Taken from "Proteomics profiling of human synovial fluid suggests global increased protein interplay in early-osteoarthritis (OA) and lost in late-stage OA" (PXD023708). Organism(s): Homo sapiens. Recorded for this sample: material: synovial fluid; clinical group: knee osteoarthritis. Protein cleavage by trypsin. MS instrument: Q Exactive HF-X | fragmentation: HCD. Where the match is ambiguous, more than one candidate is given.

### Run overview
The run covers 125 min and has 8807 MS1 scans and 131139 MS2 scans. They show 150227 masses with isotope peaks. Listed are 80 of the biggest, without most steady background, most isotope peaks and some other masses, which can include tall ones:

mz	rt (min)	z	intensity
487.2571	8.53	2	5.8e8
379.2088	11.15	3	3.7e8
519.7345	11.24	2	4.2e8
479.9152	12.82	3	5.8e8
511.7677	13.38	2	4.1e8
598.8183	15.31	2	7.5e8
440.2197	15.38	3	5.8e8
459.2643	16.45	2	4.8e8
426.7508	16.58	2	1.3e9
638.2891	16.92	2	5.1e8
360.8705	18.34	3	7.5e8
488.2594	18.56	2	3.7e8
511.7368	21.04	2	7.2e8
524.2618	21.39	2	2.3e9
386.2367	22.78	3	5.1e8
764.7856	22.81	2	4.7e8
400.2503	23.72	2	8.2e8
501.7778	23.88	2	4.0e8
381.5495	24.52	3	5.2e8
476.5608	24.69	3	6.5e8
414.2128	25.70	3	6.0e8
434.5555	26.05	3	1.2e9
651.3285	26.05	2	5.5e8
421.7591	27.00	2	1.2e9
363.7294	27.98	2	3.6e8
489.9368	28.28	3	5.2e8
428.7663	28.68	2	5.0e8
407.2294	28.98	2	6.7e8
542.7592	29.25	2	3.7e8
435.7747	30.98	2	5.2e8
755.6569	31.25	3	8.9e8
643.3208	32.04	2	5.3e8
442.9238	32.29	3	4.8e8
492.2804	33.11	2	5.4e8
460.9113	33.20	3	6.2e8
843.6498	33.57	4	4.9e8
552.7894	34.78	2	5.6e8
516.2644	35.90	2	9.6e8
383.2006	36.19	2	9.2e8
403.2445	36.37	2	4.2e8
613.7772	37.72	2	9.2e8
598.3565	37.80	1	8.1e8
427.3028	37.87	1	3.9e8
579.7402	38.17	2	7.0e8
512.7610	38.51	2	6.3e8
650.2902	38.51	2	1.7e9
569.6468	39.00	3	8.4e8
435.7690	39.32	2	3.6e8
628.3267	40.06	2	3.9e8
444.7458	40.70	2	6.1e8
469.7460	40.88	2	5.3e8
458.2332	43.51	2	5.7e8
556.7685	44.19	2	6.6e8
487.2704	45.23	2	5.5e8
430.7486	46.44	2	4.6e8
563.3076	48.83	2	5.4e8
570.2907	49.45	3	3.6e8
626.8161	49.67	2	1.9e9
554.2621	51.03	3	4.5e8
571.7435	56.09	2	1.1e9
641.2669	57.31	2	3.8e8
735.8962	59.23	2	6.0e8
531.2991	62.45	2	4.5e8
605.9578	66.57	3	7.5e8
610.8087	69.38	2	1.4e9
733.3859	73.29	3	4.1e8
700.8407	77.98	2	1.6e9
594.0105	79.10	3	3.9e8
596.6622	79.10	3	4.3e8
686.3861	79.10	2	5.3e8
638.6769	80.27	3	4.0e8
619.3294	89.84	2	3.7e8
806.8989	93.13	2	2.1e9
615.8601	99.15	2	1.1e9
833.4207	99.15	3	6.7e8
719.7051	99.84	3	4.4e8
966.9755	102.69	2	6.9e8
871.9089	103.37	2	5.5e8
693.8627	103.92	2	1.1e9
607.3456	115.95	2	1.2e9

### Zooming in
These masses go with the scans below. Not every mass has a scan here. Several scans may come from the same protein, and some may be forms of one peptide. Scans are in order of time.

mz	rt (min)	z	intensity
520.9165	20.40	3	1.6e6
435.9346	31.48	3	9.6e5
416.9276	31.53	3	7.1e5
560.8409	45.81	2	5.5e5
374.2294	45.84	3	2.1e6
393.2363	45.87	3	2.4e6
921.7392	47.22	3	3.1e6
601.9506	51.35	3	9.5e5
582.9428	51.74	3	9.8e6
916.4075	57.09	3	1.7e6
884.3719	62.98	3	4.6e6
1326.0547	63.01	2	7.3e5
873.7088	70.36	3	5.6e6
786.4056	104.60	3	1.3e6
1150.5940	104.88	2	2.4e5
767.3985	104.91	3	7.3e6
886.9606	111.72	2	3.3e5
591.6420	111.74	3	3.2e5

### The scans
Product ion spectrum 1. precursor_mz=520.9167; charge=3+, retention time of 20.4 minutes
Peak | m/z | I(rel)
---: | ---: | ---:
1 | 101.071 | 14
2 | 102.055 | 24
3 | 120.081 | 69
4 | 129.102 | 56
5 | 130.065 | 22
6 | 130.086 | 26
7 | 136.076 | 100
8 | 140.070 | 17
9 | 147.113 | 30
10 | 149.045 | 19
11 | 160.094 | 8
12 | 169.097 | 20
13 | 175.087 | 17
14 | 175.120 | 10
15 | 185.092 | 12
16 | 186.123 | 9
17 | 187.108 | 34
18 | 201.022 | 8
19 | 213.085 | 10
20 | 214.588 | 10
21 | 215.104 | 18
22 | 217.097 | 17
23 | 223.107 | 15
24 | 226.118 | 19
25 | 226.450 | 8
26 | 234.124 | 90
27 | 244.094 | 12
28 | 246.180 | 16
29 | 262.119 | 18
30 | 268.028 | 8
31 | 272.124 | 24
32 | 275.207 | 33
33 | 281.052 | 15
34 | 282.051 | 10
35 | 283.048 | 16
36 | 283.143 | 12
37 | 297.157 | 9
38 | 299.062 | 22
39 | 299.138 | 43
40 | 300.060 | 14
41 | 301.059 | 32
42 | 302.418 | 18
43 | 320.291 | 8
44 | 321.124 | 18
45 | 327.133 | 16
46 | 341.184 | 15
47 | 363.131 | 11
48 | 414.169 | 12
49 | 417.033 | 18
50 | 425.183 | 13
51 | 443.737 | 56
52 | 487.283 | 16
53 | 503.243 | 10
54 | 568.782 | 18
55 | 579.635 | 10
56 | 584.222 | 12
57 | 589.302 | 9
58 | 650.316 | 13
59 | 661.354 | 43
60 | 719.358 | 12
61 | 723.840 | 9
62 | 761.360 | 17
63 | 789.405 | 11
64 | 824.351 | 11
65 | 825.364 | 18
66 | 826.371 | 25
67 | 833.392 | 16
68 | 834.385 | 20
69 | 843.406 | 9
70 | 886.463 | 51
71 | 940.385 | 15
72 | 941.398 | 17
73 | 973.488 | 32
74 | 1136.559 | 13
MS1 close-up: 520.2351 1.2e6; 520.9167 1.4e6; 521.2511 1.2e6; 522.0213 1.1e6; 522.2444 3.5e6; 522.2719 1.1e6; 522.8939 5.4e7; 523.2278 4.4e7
Peptide call: NFYYSPQSSPDKK, probability 0.99
Protein: Apolipoprotein B-100 (APOB, P04114)
Fragment ions: 136.076 -> immonium Y, 234.124 -> a2, 120.081 -> immonium F, 443.737 -> y8^2, 129.102 -> y1-H2O, 886.463 -> y8, 661.354 -> y6, 299.138 -> internal YY-CO, 187.108 -> y3-NH3^2, 275.207 -> y2, 973.488 -> y9, 147.113 -> y1, 130.086 -> y1-NH3, 272.124 -> internal SSP, 226.118 -> internal PQ, 568.782 -> y10^2, 262.119 -> b2, 327.133 -> internal YY, 487.283 -> y4, 341.184 -> internal PDK, 101.071 -> immonium Q, 425.183 -> b3, 650.316 -> y11^2, 1136.559 -> y10, 414.169 -> internal YYS, 185.092 -> internal SP, 789.405 -> y7, 213.085 -> internal PD, 723.840 -> y12^2

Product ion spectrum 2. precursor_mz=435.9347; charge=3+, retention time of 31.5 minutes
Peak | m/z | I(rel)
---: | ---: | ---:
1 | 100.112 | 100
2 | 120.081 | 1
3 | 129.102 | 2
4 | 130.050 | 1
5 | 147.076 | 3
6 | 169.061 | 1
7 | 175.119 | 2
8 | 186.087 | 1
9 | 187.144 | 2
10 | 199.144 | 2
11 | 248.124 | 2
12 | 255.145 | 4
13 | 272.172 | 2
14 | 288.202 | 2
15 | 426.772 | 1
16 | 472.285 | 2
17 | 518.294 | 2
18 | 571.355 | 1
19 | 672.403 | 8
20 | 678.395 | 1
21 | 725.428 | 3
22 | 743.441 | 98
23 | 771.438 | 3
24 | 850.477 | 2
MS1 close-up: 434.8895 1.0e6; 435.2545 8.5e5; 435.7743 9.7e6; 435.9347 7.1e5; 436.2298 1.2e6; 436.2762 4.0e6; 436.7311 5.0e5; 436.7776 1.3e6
Peptide call: KLTIFK[+57.0215]TELR, probability 0.40
Protein: Apolipoprotein B-100 (APOB, P04114), if the peptide is right
Fragment ions: 518.294 -> y4, 850.477 -> y6, 175.119 -> y1, 288.202 -> y2, 120.081 -> immonium F

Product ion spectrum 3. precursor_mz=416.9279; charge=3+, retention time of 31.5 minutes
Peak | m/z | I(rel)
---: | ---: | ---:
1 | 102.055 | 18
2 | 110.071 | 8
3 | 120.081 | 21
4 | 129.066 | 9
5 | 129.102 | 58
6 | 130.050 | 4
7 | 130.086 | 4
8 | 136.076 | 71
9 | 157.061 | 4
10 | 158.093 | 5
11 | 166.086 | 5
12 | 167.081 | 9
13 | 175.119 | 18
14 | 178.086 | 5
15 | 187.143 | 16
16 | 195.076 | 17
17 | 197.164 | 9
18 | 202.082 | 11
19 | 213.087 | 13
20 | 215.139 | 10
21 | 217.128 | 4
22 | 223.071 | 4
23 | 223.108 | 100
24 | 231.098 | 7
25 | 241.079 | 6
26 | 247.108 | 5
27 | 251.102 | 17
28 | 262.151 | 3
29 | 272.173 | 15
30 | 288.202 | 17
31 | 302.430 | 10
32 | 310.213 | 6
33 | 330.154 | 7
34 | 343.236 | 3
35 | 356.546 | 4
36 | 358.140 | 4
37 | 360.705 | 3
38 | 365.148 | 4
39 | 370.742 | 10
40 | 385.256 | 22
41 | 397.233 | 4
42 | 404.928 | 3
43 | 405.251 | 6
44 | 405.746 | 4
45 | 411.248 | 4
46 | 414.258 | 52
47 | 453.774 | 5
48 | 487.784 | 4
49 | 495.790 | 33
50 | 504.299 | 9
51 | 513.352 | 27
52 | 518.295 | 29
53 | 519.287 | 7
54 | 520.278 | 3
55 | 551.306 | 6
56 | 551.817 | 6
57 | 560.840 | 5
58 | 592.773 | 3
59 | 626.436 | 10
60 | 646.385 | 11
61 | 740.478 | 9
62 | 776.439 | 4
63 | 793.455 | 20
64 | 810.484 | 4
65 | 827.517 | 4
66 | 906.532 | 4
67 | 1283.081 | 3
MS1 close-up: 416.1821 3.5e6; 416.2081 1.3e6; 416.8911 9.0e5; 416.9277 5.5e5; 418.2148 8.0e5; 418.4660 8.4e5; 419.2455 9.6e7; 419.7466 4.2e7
Peptide call: KLTIFKTELR, probability 0.99
Protein: Apolipoprotein B-100 (APOB, P04114)
Fragment ions: 495.790 -> y8-NH3^2, 518.295 -> y4, 120.081 -> immonium F, 793.455 -> y6, 175.119 -> y1, 102.055 -> immonium E, 288.202 -> y2, 646.385 -> y5, 504.299 -> y8^2, 158.093 -> y1-NH3, 453.774 -> y7^2, 560.840 -> y9^2, 906.532 -> y7, 397.233 -> y6^2, 411.248 -> prec-NH3^3, 776.439 -> y6-NH3, 343.236 -> b3
Probably mixed in: EEYSNLKLPR [z=3] - 272.173 -> y2, 385.256 -> y3, 513.352 -> y4, 626.436 -> y5, 740.478 -> y6

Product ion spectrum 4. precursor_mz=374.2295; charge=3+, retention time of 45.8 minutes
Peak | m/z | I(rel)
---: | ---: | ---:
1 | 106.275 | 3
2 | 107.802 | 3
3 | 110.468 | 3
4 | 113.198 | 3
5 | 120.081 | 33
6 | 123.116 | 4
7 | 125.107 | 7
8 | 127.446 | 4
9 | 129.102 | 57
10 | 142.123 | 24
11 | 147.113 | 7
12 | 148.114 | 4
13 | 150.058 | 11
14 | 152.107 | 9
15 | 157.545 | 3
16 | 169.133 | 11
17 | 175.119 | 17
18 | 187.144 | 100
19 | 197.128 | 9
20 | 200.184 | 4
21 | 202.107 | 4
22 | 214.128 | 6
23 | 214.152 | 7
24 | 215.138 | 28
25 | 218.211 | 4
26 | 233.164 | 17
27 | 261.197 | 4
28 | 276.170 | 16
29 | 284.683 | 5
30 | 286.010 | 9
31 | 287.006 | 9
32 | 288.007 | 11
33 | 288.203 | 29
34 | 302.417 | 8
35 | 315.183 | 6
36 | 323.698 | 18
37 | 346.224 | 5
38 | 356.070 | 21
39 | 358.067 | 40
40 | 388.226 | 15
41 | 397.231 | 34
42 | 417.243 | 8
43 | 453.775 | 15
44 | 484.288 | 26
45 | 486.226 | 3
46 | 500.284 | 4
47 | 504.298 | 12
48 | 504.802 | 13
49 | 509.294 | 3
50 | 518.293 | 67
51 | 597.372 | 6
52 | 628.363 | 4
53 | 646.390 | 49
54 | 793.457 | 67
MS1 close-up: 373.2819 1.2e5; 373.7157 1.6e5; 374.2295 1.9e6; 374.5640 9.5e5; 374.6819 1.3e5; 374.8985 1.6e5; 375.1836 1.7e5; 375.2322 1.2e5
Relative to scan 3, this peptide measures about 128.10 Da lighter. The peaks in common include scan 3's y1, y2, y4, y5, y6, y6^2, y7^2 and y8^2. Shifted by that mass: scan 3's b3 to 215.138 (b2 here).
Peptide call: LTIFKTELR, probability 0.99
Protein: Apolipoprotein B-100 (APOB, P04114)
Fragment ions: 187.144 -> a2, 518.293 -> y4, 793.457 -> y6, 646.390 -> y5, 397.231 -> y6^2, 120.081 -> immonium F, 288.203 -> y2, 215.138 -> b2, 323.698 -> y5^2, 175.119 -> y1, 276.170 -> internal FK, 388.226 -> y6-H2O^2, 453.775 -> y7^2, 504.802 -> y8^2 isotope, 504.298 -> y8^2, 197.128 -> b2-H2O, 417.243 -> y3, 315.183 -> y5-NH3^2, 500.284 -> y4-H2O

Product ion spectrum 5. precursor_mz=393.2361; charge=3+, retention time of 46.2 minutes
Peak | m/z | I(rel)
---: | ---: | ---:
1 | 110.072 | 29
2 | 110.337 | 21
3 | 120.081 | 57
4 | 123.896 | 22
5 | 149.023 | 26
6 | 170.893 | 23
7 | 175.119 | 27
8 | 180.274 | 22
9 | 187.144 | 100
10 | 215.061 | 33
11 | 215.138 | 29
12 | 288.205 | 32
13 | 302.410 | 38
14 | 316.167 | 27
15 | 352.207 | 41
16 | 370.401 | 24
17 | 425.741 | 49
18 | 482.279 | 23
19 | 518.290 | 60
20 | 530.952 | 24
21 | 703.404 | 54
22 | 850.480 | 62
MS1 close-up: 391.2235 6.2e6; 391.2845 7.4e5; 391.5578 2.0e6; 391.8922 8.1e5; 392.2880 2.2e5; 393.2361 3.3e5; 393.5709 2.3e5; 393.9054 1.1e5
Compared with scan 4, this peptide measures about 57.02 Da heavier. The peaks in common include scan 4's b2, y1, y2 and y4. Shifted by that mass, divided by the ion's charge: scan 4's y5 to 703.404, y5^2 to 352.207, y6 to 850.480, y6^2 to 425.741, y7^2 to 482.279.
Peptide call: LTIFK[+57.0215]TELR, probability 0.75
Protein: Apolipoprotein B-100 (APOB, P04114), if the peptide is right
Fragment ions: 187.144 -> a2, 850.480 -> y6, 518.290 -> y4, 120.081 -> immonium F, 703.404 -> y5, 425.741 -> y6^2, 352.207 -> y5^2, 288.205 -> y2, 215.138 -> b2, 175.119 -> y1, 482.279 -> y7^2

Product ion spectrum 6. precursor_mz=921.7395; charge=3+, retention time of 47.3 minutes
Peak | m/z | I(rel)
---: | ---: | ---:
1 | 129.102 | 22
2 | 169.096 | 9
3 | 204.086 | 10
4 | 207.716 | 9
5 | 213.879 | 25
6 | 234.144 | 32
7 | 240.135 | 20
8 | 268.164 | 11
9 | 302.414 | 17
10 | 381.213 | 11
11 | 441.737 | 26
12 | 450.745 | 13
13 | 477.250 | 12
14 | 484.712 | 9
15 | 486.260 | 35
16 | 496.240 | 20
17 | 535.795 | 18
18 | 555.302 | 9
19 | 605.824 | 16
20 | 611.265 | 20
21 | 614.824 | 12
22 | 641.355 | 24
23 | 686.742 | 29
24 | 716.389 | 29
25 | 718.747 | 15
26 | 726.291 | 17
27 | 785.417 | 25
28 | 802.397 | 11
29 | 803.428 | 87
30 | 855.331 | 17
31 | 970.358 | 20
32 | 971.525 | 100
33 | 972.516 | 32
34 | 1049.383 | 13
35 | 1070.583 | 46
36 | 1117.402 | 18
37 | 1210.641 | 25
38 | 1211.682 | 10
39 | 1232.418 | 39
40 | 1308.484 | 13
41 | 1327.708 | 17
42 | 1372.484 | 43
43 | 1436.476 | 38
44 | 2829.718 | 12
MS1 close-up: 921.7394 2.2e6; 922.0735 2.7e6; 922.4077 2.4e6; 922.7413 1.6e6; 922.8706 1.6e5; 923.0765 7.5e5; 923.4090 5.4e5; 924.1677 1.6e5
Peptide call: KGISTSAASPAVGTVGM[+15.9949]DM[+15.9949]DEDDDFSK, probability 0.99
Protein: Apolipoprotein B-100 (APOB, P04114)
Fragment ions: 971.525 -> b11, 803.428 -> b9, 1070.583 -> b12, 1372.484 -> y12-CH4SO, 1232.418 -> y10, 1436.476 -> y12, 486.260 -> b11^2, 234.144 -> y2, 686.742 -> y12-CH4SO^2, 716.389 -> b8, 441.737 -> b10-H2O^2, 1210.641 -> b14-H2O, 785.417 -> b9-H2O, 129.102 -> y1-H2O, 496.240 -> y4, 970.358 -> y8, 611.265 -> y5, 1117.402 -> y9, 535.795 -> b12^2, 726.291 -> y6, 855.331 -> y7, 1327.708 -> b15, 605.824 -> b14-H2O^2, 718.747 -> y12^2, 450.745 -> b10^2, 477.250 -> b11-H2O^2, 614.824 -> b14^2, 381.213 -> y3, 268.164 -> internal PAV, 169.096 -> b2-NH3, 555.302 -> b13-H2O^2

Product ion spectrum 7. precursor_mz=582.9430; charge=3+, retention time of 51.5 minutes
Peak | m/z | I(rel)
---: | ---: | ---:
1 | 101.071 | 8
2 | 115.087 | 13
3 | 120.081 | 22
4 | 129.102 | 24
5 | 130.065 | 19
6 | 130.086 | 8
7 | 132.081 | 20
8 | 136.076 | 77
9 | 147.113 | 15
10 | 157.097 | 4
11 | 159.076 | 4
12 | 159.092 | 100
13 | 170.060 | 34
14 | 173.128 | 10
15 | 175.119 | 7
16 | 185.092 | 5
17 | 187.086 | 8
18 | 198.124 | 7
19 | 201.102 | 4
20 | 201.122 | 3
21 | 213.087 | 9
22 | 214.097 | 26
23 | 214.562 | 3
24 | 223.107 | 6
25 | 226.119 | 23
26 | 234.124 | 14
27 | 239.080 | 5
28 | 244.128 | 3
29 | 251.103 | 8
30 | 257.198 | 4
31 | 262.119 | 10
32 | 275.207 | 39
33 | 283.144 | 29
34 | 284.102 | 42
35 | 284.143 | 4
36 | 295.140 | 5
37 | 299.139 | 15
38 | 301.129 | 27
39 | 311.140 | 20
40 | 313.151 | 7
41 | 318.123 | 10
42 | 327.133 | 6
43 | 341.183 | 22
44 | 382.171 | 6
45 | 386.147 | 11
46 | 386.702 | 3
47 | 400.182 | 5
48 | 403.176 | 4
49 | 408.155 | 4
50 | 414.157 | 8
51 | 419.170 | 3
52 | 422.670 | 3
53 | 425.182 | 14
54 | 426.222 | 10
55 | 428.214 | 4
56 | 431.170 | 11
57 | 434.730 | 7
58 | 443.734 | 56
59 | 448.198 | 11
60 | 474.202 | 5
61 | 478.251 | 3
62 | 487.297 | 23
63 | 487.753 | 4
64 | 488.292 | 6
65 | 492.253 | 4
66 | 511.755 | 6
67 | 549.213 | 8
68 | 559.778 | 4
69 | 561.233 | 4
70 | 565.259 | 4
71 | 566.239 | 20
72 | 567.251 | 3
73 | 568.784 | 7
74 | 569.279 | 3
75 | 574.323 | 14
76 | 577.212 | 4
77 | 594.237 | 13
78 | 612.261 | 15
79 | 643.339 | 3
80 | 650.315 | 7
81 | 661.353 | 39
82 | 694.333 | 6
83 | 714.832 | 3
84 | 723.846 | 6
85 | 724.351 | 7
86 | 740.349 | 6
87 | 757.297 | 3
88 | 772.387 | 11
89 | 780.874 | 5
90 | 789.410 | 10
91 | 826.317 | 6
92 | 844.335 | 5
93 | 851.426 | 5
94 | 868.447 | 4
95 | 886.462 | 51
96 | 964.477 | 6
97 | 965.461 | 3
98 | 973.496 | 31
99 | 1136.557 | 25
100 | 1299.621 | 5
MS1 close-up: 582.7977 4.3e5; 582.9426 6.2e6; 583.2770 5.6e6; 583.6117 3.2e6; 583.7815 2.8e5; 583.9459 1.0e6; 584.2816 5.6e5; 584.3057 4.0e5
Against scan 1, the neutral mass is about 186.08 Da heavier. Recurring here: that scan's y7, y8, y8^2, y9, y10, y10^2, y11^2 and y12^2. Moved by the same mass: that scan's b2 to 448.198 (b3 here).
Peptide call: WNFYYSPQSSPDKK, probability 0.99
Protein: Apolipoprotein B-100 (APOB, P04114)
Fragment ions: 159.092 -> immonium W, 136.076 -> immonium Y, 443.734 -> y8^2, 886.462 -> y8, 284.102 -> b2-NH3, 661.353 -> y6, 275.207 -> y2, 973.496 -> y9, 283.144 -> internal FY-CO, 301.129 -> b2, 1136.557 -> y10, 129.102 -> y1-H2O, 226.119 -> internal PQ, 341.183 -> internal PDK, 120.081 -> immonium F, 311.140 -> internal FY, 147.113 -> y1, 612.261 -> internal PQSSPD, 299.139 -> internal YY-CO, 425.182 -> internal NFY, 234.124 -> internal NF-CO, 574.323 -> y5, 594.237 -> b4-NH3, 448.198 -> b3, 772.387 -> y7-NH3, 431.170 -> b3-NH3, 262.119 -> internal NF, 789.410 -> y7, 213.087 -> internal PD, 251.103 -> internal YS, 101.071 -> immonium Q, 130.086 -> y1-NH3, 650.315 -> y11^2, 313.151 -> internal SPQ, 724.351 -> y12^2 isotope, 198.124 -> internal PQ-CO, 568.784 -> y10^2, 434.730 -> y8-H2O^2, 327.133 -> internal YY, 223.107 -> internal YS-CO, 723.846 -> y12^2, 474.202 -> internal FYY, 295.140 -> internal SPQ-H2O, 780.874 -> y13^2, 400.182 -> internal SPQS, 1299.621 -> y11, 844.335 -> b6-NH3, 185.092 -> internal SP, 868.447 -> y8-H2O, 157.097 -> internal SP-CO, 428.214 -> internal SPDK, 559.778 -> y10-H2O^2, 561.233 -> internal FYYS, 257.198 -> y2-H2O, 643.339 -> y6-H2O, 757.297 -> b5-NH3, 244.128 -> internal DK, 478.251 -> y9-H2O^2

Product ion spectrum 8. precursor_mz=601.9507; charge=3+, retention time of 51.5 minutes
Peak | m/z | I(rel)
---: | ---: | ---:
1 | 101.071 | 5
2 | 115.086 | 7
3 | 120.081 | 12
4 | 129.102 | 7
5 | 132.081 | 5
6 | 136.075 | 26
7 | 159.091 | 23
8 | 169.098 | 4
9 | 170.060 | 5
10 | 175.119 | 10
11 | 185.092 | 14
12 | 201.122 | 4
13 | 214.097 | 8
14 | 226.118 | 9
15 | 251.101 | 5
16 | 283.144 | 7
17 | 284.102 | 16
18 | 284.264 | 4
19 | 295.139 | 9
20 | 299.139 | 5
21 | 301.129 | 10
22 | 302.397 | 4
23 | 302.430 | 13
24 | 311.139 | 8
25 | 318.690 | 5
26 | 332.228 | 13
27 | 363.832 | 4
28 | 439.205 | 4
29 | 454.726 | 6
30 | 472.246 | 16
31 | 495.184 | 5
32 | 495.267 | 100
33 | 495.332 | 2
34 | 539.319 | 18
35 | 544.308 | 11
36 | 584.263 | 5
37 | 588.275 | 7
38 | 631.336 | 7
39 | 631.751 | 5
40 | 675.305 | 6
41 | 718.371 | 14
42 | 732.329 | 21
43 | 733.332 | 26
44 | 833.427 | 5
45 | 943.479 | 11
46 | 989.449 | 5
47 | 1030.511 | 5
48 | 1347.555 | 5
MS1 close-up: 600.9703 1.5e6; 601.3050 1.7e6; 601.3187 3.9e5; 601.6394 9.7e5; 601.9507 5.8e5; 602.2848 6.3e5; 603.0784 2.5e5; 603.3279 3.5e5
Against scan 7, this peptide measures about 57.02 Da heavier. Shared peaks include scan 7's b2. Shifted by that mass, divided by the ion's charge: scan 7's y2 to 332.228, y5 to 631.336, y6 to 718.371, y8 to 943.479, y8^2 to 472.246.
Peptide call: WNFYYSPQSSPDK[+57.0215]K, probability 0.75
Protein: Apolipoprotein B-100 (APOB, P04114), if the peptide is right
Fragment ions: 136.075 -> immonium Y, 159.091 -> immonium W, 472.246 -> y8^2, 284.102 -> b2-NH3, 718.371 -> y6, 332.228 -> y2, 120.081 -> immonium F, 544.308 -> y4, 943.479 -> y8, 301.129 -> b2, 129.102 -> y1-H2O, 631.336 -> y5, 1030.511 -> y9, 101.071 -> immonium Q

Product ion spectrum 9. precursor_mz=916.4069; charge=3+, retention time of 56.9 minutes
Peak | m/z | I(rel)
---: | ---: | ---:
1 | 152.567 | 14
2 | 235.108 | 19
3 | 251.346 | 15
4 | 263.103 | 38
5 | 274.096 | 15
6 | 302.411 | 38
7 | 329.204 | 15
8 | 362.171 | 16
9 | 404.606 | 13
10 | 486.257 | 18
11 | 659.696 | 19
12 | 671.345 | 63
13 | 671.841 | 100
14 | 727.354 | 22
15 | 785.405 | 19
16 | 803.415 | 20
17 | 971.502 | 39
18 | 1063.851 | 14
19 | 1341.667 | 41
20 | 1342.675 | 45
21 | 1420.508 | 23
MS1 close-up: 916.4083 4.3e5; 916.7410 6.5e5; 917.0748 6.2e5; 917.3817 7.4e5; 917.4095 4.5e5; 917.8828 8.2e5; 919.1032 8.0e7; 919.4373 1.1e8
Peptide call: KGISTSAASPAVGTVGMDM[+15.9949]DEDDDFSK, probability 0.30; or KGISTSAASPAVGTVGM[+15.9949]DMDEDDDFSK, probability 0.30
The peaks do not settle the modification site.
Protein: Apolipoprotein B-100 (APOB, P04114), if the peptide is right
Fragment ions, assuming the first: 971.502 -> b11, 1420.508 -> y12, 803.415 -> b9, 785.405 -> b9-H2O, 486.257 -> b11^2

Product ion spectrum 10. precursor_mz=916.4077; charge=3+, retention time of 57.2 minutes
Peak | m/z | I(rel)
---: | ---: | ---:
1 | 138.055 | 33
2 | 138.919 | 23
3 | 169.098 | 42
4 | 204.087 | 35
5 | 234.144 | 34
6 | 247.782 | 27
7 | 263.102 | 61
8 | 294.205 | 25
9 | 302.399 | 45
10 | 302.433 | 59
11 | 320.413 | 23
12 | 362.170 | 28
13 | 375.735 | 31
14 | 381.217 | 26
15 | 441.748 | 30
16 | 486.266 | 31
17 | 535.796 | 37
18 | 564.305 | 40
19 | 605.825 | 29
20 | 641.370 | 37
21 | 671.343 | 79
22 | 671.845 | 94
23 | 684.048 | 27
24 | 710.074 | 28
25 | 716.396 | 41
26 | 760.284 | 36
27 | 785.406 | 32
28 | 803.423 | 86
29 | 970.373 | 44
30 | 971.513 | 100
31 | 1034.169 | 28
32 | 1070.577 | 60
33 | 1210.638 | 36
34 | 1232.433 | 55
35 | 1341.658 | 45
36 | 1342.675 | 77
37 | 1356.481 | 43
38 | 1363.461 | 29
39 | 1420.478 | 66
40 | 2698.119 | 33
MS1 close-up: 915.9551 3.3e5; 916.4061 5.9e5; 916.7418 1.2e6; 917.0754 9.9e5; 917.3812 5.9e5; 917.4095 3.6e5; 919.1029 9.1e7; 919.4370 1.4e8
Relative to scan 6, this peptide measures about 16.00 Da lighter. Shared peaks include scan 6's b11, b11^2, b12, b12^2, y2, y3, y8 and y10. Moved by the same mass: scan 6's y12 to 1420.478.
Peptide call: KGISTSAASPAVGTVGMDM[+15.9949]DEDDDFSK, probability 0.85
Protein: Apolipoprotein B-100 (APOB, P04114)
Fragment ions: 971.513 -> b11, 803.423 -> b9, 1420.478 -> y12, 263.102 -> internal DF, 1070.577 -> b12, 1232.433 -> y10, 970.373 -> y8, 1356.481 -> y12-CH4SO, 169.098 -> b2-NH3, 716.396 -> b8, 564.305 -> b13^2, 535.796 -> b12^2, 1210.638 -> b14-H2O, 760.284 -> y13^2, 234.144 -> y2, 785.406 -> b9-H2O, 486.266 -> b11^2, 605.825 -> b14-H2O^2, 1363.461 -> y11, 381.217 -> y3

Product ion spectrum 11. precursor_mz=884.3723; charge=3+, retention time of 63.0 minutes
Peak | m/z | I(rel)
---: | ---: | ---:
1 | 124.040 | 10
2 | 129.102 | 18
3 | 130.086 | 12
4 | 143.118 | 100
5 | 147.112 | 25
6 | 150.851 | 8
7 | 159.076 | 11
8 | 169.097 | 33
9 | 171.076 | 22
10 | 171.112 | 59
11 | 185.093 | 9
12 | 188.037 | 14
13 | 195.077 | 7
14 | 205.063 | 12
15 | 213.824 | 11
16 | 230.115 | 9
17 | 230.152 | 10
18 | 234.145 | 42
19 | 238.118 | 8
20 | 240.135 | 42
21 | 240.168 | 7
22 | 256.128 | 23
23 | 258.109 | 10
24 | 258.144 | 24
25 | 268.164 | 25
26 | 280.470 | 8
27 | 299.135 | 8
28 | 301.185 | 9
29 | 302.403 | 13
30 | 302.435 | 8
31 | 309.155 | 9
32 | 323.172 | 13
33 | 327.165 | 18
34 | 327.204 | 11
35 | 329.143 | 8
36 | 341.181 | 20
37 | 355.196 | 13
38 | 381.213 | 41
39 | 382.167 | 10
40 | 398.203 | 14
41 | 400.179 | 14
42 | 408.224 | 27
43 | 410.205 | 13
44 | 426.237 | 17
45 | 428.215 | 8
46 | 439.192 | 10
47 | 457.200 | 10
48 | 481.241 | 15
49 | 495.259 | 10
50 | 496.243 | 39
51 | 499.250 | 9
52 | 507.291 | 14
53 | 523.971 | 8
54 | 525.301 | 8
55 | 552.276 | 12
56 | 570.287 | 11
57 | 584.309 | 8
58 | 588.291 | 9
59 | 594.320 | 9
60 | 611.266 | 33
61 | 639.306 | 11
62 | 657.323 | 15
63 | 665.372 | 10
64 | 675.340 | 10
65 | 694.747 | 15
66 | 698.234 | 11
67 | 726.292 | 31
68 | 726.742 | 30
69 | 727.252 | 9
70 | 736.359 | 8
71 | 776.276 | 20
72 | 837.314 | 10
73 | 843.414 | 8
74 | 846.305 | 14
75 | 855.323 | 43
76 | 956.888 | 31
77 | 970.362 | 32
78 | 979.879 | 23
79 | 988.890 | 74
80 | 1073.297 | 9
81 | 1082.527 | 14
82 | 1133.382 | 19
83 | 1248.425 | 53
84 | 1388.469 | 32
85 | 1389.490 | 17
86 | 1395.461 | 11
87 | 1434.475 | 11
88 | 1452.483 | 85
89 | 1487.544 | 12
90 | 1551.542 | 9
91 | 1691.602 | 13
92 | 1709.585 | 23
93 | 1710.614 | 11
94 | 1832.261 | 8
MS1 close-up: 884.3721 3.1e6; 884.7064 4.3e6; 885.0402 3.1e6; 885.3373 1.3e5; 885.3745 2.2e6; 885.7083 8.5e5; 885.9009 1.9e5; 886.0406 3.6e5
Against scan 10, this peptide measures about 96.11 Da lighter. Recurring here: that scan's y2, y3 and y8.
Peptide call: GISTSAASPAVGTVGM[+15.9949]DM[+31.9898]DEDDDFSK, probability 0.90
Protein: Apolipoprotein B-100 (APOB, P04114)
Fragment ions: 143.118 -> a2, 1452.483 -> y12, 988.890 -> y18^2, 171.112 -> b2, 1248.425 -> y10, 855.323 -> y7, 240.135 -> b3-H2O, 234.145 -> y2, 381.213 -> y3, 496.243 -> y4, 169.097 -> internal PA, 611.266 -> y5, 1388.469 -> y12-CH4SO, 970.362 -> y8, 726.292 -> y6, 956.888 -> y18-CH4SO^2, 726.742 -> y12^2, 268.164 -> internal PAV, 147.112 -> y1, 258.144 -> b3, 256.128 -> internal ASP, 979.879 -> y18-H2O^2, 776.276 -> y13^2, 341.181 -> b4-H2O, 1133.382 -> y9, 327.165 -> internal AASP, 129.102 -> y1-H2O, 426.237 -> internal PAVGT, 694.747 -> y12-CH4SO^2, 657.323 -> b8-H2O, 846.305 -> y15-H2O^2, 1691.602 -> y15-H2O, 355.196 -> internal SPAV, 130.086 -> y1-NH3, 1487.544 -> y13-CH4SO, 205.063 -> internal GM[+15.9949], 570.287 -> b7-H2O, 1395.461 -> y11, 159.076 -> internal SA, 698.234 -> y11^2, 1434.475 -> y12-H2O, 230.152 -> a3, 837.314 -> y7-H2O, 185.093 -> internal SP, 499.250 -> b6-H2O, 1551.542 -> y13, 588.291 -> b7, 230.115 -> internal SAA, 238.118 -> internal ASP-H2O, 525.301 -> internal PAVGTV, 843.414 -> b10, 428.215 -> b5-H2O

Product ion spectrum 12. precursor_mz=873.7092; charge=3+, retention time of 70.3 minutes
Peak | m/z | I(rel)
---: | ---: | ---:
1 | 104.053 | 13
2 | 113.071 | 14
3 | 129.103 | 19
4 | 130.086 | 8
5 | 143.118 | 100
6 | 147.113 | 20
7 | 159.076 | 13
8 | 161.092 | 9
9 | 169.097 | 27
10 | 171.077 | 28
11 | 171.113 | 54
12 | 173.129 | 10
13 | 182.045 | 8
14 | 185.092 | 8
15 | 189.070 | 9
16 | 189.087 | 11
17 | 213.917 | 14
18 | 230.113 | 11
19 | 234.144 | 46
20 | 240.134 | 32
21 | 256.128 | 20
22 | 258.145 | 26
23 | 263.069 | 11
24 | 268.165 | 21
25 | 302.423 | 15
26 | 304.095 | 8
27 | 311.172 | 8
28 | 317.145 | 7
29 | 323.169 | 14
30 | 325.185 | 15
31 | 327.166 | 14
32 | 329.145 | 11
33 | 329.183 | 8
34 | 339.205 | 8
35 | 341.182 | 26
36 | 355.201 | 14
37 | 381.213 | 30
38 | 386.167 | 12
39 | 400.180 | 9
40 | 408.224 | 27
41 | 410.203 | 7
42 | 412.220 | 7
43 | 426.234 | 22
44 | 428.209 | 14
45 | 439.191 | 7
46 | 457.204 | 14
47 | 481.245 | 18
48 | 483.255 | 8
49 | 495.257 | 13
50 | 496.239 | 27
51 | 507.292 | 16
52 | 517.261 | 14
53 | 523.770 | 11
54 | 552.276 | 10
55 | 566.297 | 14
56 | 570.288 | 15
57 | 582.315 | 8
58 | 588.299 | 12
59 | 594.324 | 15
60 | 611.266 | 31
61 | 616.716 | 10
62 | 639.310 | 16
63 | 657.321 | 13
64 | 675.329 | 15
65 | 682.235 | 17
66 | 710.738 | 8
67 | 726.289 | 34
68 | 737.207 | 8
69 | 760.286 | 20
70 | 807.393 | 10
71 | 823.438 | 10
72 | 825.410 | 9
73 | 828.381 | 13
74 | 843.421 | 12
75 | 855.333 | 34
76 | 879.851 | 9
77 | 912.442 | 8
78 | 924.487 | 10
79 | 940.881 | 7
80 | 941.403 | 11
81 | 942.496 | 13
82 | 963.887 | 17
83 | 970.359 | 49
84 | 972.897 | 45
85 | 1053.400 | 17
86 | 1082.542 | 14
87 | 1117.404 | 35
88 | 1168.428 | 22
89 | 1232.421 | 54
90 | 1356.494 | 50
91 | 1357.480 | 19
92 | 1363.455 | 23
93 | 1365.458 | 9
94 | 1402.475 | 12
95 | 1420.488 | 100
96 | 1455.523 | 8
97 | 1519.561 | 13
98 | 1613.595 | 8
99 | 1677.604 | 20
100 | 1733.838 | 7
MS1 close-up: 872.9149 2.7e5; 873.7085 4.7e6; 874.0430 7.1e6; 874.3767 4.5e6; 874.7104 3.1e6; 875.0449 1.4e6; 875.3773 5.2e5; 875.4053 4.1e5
Compared with scan 11, this peptide measures about 31.99 Da lighter. Recurring here: scan 11's y1, y2, y3, y4, y5, y6, y7 and y8. Shifted by that mass, divided by the ion's charge: that scan's y11 to 1363.455, y11^2 to 682.235, y12 to 1420.488, y12^2 to 710.738, y13 to 1519.561.
Peptide call: GISTSAASPAVGTVGMDM[+15.9949]DEDDDFSK, probability 0.99
Protein: Apolipoprotein B-100 (APOB, P04114)
Fragment ions: 143.118 -> a2, 1420.488 -> y12, 171.113 -> b2, 1232.421 -> y10, 1356.494 -> y12-CH4SO, 970.359 -> y8, 234.144 -> y2, 972.897 -> y18^2, 1117.404 -> y9, 855.333 -> y7, 726.289 -> y6, 240.134 -> b3-H2O, 611.266 -> y5, 381.213 -> y3, 171.077 -> internal ST-H2O, 496.239 -> y4, 169.097 -> internal PA, 258.145 -> b3, 341.182 -> b4-H2O, 1363.455 -> y11, 1168.428 -> y10-CH4SO, 426.234 -> internal PAVGT, 268.165 -> internal PAV, 256.128 -> internal ASP, 147.113 -> y1, 1677.604 -> y15, 760.286 -> y13^2, 129.103 -> y1-H2O, 963.887 -> y18-H2O^2, 682.235 -> y11^2, 1053.400 -> y9-CH4SO, 570.288 -> b7-H2O, 675.329 -> b8, 325.185 -> internal PAVG, 428.209 -> b5-H2O, 1082.542 -> b13-H2O, 327.166 -> internal AASP, 517.261 -> b6, 942.496 -> b11, 104.053 -> immonium M, 159.076 -> internal SA, 657.321 -> b8-H2O, 1519.561 -> y13, 843.421 -> b10, 588.299 -> b7, 1402.475 -> y12-H2O, 189.087 -> internal ST, 263.069 -> internal DM[+15.9949], 230.113 -> internal SAA, 616.716 -> y10^2, 924.487 -> b11-H2O, 189.070 -> internal GM, 825.410 -> b10-H2O, 161.092 -> internal ST-CO, 879.851 -> y16-H2O^2, 710.738 -> y12^2, 185.092 -> internal SP, 329.183 -> internal AVGT, 304.095 -> internal GMD, 130.086 -> y1-NH3, 317.145 -> internal SAAS

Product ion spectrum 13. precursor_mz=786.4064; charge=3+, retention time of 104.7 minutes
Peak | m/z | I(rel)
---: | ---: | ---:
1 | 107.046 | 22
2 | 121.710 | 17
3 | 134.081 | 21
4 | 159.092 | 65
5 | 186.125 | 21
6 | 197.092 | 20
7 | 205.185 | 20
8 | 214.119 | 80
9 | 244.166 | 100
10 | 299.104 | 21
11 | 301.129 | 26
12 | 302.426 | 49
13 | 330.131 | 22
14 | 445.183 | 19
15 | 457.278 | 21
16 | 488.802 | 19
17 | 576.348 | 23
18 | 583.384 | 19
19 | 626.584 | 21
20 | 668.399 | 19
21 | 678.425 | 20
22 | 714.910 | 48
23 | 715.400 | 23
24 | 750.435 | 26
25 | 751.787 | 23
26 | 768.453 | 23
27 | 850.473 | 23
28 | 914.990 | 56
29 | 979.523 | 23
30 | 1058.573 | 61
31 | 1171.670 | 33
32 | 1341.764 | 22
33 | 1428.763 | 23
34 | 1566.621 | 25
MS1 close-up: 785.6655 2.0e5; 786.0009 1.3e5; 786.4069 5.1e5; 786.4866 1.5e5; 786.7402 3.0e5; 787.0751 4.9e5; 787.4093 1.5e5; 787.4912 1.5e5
Peptide call: VNWEEEAASGLLTSLK[+57.0215]DNVPK, probability 0.65; or VNWEEEAASGLLTSLKD[+57.0215]NVPK, probability 0.05
The peaks do not settle the modification site.
Protein: Apolipoprotein B-100 (APOB, P04114), if the peptide is right
Fragment ions, assuming the first: 244.166 -> y2, 214.119 -> b2, 159.092 -> immonium W, 1058.573 -> y9, 914.990 -> y17^2, 714.910 -> y13^2, 1171.670 -> y10, 750.435 -> y14^2, 301.129 -> internal NW, 979.523 -> y18^2, 850.473 -> y16^2, 330.131 -> internal EEA, 1341.764 -> y12, 186.125 -> a2, 457.278 -> y4, 197.092 -> b2-NH3

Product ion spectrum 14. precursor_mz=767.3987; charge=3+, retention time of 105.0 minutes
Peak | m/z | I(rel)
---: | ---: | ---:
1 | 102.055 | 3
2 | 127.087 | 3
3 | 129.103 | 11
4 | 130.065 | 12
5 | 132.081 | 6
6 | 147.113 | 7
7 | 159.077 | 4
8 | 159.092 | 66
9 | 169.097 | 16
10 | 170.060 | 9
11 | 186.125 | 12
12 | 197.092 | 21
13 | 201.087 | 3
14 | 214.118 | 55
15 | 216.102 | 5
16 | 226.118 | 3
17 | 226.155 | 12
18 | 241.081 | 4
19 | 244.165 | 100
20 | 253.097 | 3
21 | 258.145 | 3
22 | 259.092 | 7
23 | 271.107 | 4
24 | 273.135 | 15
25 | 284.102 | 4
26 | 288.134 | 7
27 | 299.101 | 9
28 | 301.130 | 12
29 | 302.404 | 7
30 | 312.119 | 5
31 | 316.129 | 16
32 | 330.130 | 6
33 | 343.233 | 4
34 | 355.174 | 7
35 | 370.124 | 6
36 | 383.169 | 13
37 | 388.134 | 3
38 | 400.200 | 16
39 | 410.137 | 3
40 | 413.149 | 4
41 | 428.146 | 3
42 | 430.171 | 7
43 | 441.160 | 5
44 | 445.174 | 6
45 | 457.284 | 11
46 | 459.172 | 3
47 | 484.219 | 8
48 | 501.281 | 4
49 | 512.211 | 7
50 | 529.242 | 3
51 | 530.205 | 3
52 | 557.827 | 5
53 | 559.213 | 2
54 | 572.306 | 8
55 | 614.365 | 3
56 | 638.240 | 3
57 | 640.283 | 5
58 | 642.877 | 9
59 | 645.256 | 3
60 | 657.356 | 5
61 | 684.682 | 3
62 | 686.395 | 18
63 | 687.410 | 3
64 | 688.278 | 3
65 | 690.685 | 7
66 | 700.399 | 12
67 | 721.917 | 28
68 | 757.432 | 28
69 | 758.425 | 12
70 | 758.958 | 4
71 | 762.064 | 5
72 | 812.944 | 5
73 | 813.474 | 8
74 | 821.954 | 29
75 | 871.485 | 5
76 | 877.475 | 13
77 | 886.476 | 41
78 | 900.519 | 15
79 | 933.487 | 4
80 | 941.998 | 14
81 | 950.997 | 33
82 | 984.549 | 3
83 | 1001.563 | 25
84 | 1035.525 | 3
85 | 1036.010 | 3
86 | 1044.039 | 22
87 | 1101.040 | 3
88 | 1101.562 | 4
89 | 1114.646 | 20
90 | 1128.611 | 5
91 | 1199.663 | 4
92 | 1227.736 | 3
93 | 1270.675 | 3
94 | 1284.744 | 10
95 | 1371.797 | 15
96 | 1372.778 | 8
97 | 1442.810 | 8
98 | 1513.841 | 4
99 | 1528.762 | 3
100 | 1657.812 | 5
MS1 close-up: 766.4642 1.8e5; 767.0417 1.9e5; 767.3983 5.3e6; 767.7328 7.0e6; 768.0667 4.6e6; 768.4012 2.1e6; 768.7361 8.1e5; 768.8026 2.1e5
Peptide call: VNWEEEAASGLLTSLKDNVPK, probability 0.99
Protein: Apolipoprotein B-100 (APOB, P04114)
Fragment ions: 244.165 -> y2, 159.092 -> immonium W, 214.118 -> b2, 886.476 -> y17^2, 950.997 -> y18^2, 821.954 -> y16^2, 757.432 -> y15^2, 721.917 -> y14^2, 1001.563 -> y9, 1044.039 -> y19^2, 197.092 -> b2-NH3, 1114.646 -> y10, 686.395 -> y13^2, 316.129 -> internal WE, 400.200 -> b3, 900.519 -> y8, 1371.797 -> y13, 273.135 -> internal NW-CO, 941.998 -> y18-H2O^2, 877.475 -> y17-H2O^2, 383.169 -> b3-NH3, 301.130 -> internal NW, 226.155 -> y2-H2O, 700.399 -> y6, 186.125 -> a2, 129.103 -> y1-H2O, 457.284 -> y4, 1284.744 -> y12, 642.877 -> y12^2, 813.474 -> y7, 572.306 -> y5, 1442.810 -> y14, 259.092 -> internal EE, 147.113 -> y1, 430.171 -> internal NWE, 512.211 -> b4-NH3, 288.134 -> internal WE-CO, 330.130 -> internal EEA, 445.174 -> internal WEE, 370.124 -> internal EEE-H2O, 812.944 -> y16-H2O^2, 557.827 -> y10^2, 640.283 -> b5-H2O, 312.119 -> internal EEA-H2O, 241.081 -> internal EE-H2O, 343.233 -> y3, 1513.841 -> y15, 159.077 -> internal AS, 501.281 -> y9^2, 1227.736 -> y11, 1035.525 -> y19-NH3^2, 201.087 -> internal EA, 614.365 -> y11^2, 984.549 -> y9-NH3, 459.172 -> internal EEEA, 1101.040 -> y20^2, 388.134 -> internal EEE, 258.145 -> internal SGL, 529.242 -> b4, 102.055 -> immonium E, 559.213 -> internal NWEE

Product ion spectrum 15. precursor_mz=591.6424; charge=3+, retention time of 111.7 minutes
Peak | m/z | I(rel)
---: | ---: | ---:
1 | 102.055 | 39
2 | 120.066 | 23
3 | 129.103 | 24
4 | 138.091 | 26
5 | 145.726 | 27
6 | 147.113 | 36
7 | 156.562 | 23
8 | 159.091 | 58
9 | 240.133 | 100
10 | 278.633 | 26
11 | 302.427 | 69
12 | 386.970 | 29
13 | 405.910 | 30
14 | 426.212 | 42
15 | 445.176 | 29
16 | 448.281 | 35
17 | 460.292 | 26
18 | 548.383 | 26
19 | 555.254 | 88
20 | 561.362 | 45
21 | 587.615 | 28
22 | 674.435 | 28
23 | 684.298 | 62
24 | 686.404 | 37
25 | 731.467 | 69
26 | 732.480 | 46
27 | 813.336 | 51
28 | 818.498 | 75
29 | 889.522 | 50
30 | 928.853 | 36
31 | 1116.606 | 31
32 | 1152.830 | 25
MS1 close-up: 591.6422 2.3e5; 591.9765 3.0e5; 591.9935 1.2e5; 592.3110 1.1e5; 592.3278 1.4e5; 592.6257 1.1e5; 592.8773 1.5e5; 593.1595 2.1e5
Peptide call: [+26.0157]-VNWEEEAASGLLTSLK, probability 0.90
Protein: Apolipoprotein B-100 (APOB, P04114)
Fragment ions: 240.133 -> b2, 555.254 -> b4, 818.498 -> y8, 731.467 -> y7, 684.298 -> b5, 159.091 -> immonium W, 813.336 -> b6, 889.522 -> y9, 561.362 -> y5, 426.212 -> b3, 102.055 -> immonium E, 147.113 -> y1, 448.281 -> y4, 674.435 -> y6, 129.103 -> y1-H2O

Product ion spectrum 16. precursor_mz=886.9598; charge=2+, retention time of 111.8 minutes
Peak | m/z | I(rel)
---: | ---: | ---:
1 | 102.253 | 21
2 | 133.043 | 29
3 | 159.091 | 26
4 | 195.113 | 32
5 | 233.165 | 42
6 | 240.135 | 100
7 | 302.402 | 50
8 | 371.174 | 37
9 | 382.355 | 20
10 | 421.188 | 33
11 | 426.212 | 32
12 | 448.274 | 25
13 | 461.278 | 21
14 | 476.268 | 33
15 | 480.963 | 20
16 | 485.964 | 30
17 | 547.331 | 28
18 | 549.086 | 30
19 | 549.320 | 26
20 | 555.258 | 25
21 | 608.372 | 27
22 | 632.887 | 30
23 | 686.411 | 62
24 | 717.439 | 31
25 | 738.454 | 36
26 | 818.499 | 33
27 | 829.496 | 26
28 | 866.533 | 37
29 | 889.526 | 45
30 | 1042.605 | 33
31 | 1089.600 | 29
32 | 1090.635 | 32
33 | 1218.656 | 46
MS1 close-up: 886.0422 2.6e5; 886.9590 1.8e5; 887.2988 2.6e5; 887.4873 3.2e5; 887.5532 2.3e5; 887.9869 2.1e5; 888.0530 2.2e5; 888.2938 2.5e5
Peptide call: [+26.0157]-VNWEEEAASGLLTSLK, probability 0.40
Protein: Apolipoprotein B-100 (APOB, P04114), if the peptide is right
Fragment ions: 240.135 -> b2, 1218.656 -> y12, 889.526 -> y9, 818.499 -> y8, 426.212 -> b3, 1089.600 -> y11, 159.091 -> immonium W, 555.258 -> b4, 448.274 -> y4

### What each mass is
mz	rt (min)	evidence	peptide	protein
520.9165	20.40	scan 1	NFYYSPQSSPDKK	APOB
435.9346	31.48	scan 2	KLTIFK[+57.0215]TELR (only a guess)	APOB, if the peptide is right
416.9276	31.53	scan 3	KLTIFKTELR	APOB
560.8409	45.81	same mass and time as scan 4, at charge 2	LTIFKTELR	APOB
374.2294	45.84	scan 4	LTIFKTELR	APOB
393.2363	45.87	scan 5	LTIFK[+57.0215]TELR (uncertain)	APOB, if the peptide is right
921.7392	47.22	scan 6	KGISTSAASPAVGTVGM[+15.9949]DM[+15.9949]DEDDDFSK	APOB
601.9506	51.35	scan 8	WNFYYSPQSSPDK[+57.0215]K (uncertain)	APOB, if the peptide is right
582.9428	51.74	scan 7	WNFYYSPQSSPDKK	APOB
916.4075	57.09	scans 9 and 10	KGISTSAASPAVGTVGMDM[+15.9949]DEDDDFSK	APOB
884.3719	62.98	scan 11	GISTSAASPAVGTVGM[+15.9949]DM[+31.9898]DEDDDFSK	APOB
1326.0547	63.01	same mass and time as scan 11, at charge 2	GISTSAASPAVGTVGM[+15.9949]DM[+31.9898]DEDDDFSK	APOB
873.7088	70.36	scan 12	GISTSAASPAVGTVGMDM[+15.9949]DEDDDFSK	APOB
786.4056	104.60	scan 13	VNWEEEAASGLLTSLK[+57.0215]DNVPK (uncertain)	APOB, if the peptide is right
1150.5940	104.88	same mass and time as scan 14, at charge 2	VNWEEEAASGLLTSLKDNVPK	APOB
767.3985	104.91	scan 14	VNWEEEAASGLLTSLKDNVPK	APOB
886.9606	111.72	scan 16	[+26.0157]-VNWEEEAASGLLTSLK (only a guess)	APOB, if the peptide is right
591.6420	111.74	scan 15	[+26.0157]-VNWEEEAASGLLTSLK	APOB

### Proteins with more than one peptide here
- Scans 1, 3, 4, 6, 7, 10, 11, 12, 14 and 15: 8 peptides of Apolipoprotein B-100 (APOB, P04114). These scans cover residues 3995-4044 and 4056-4076 of its 4563 residues. Scans 2, 5, 8, 9, 13 and 16 may belong here too.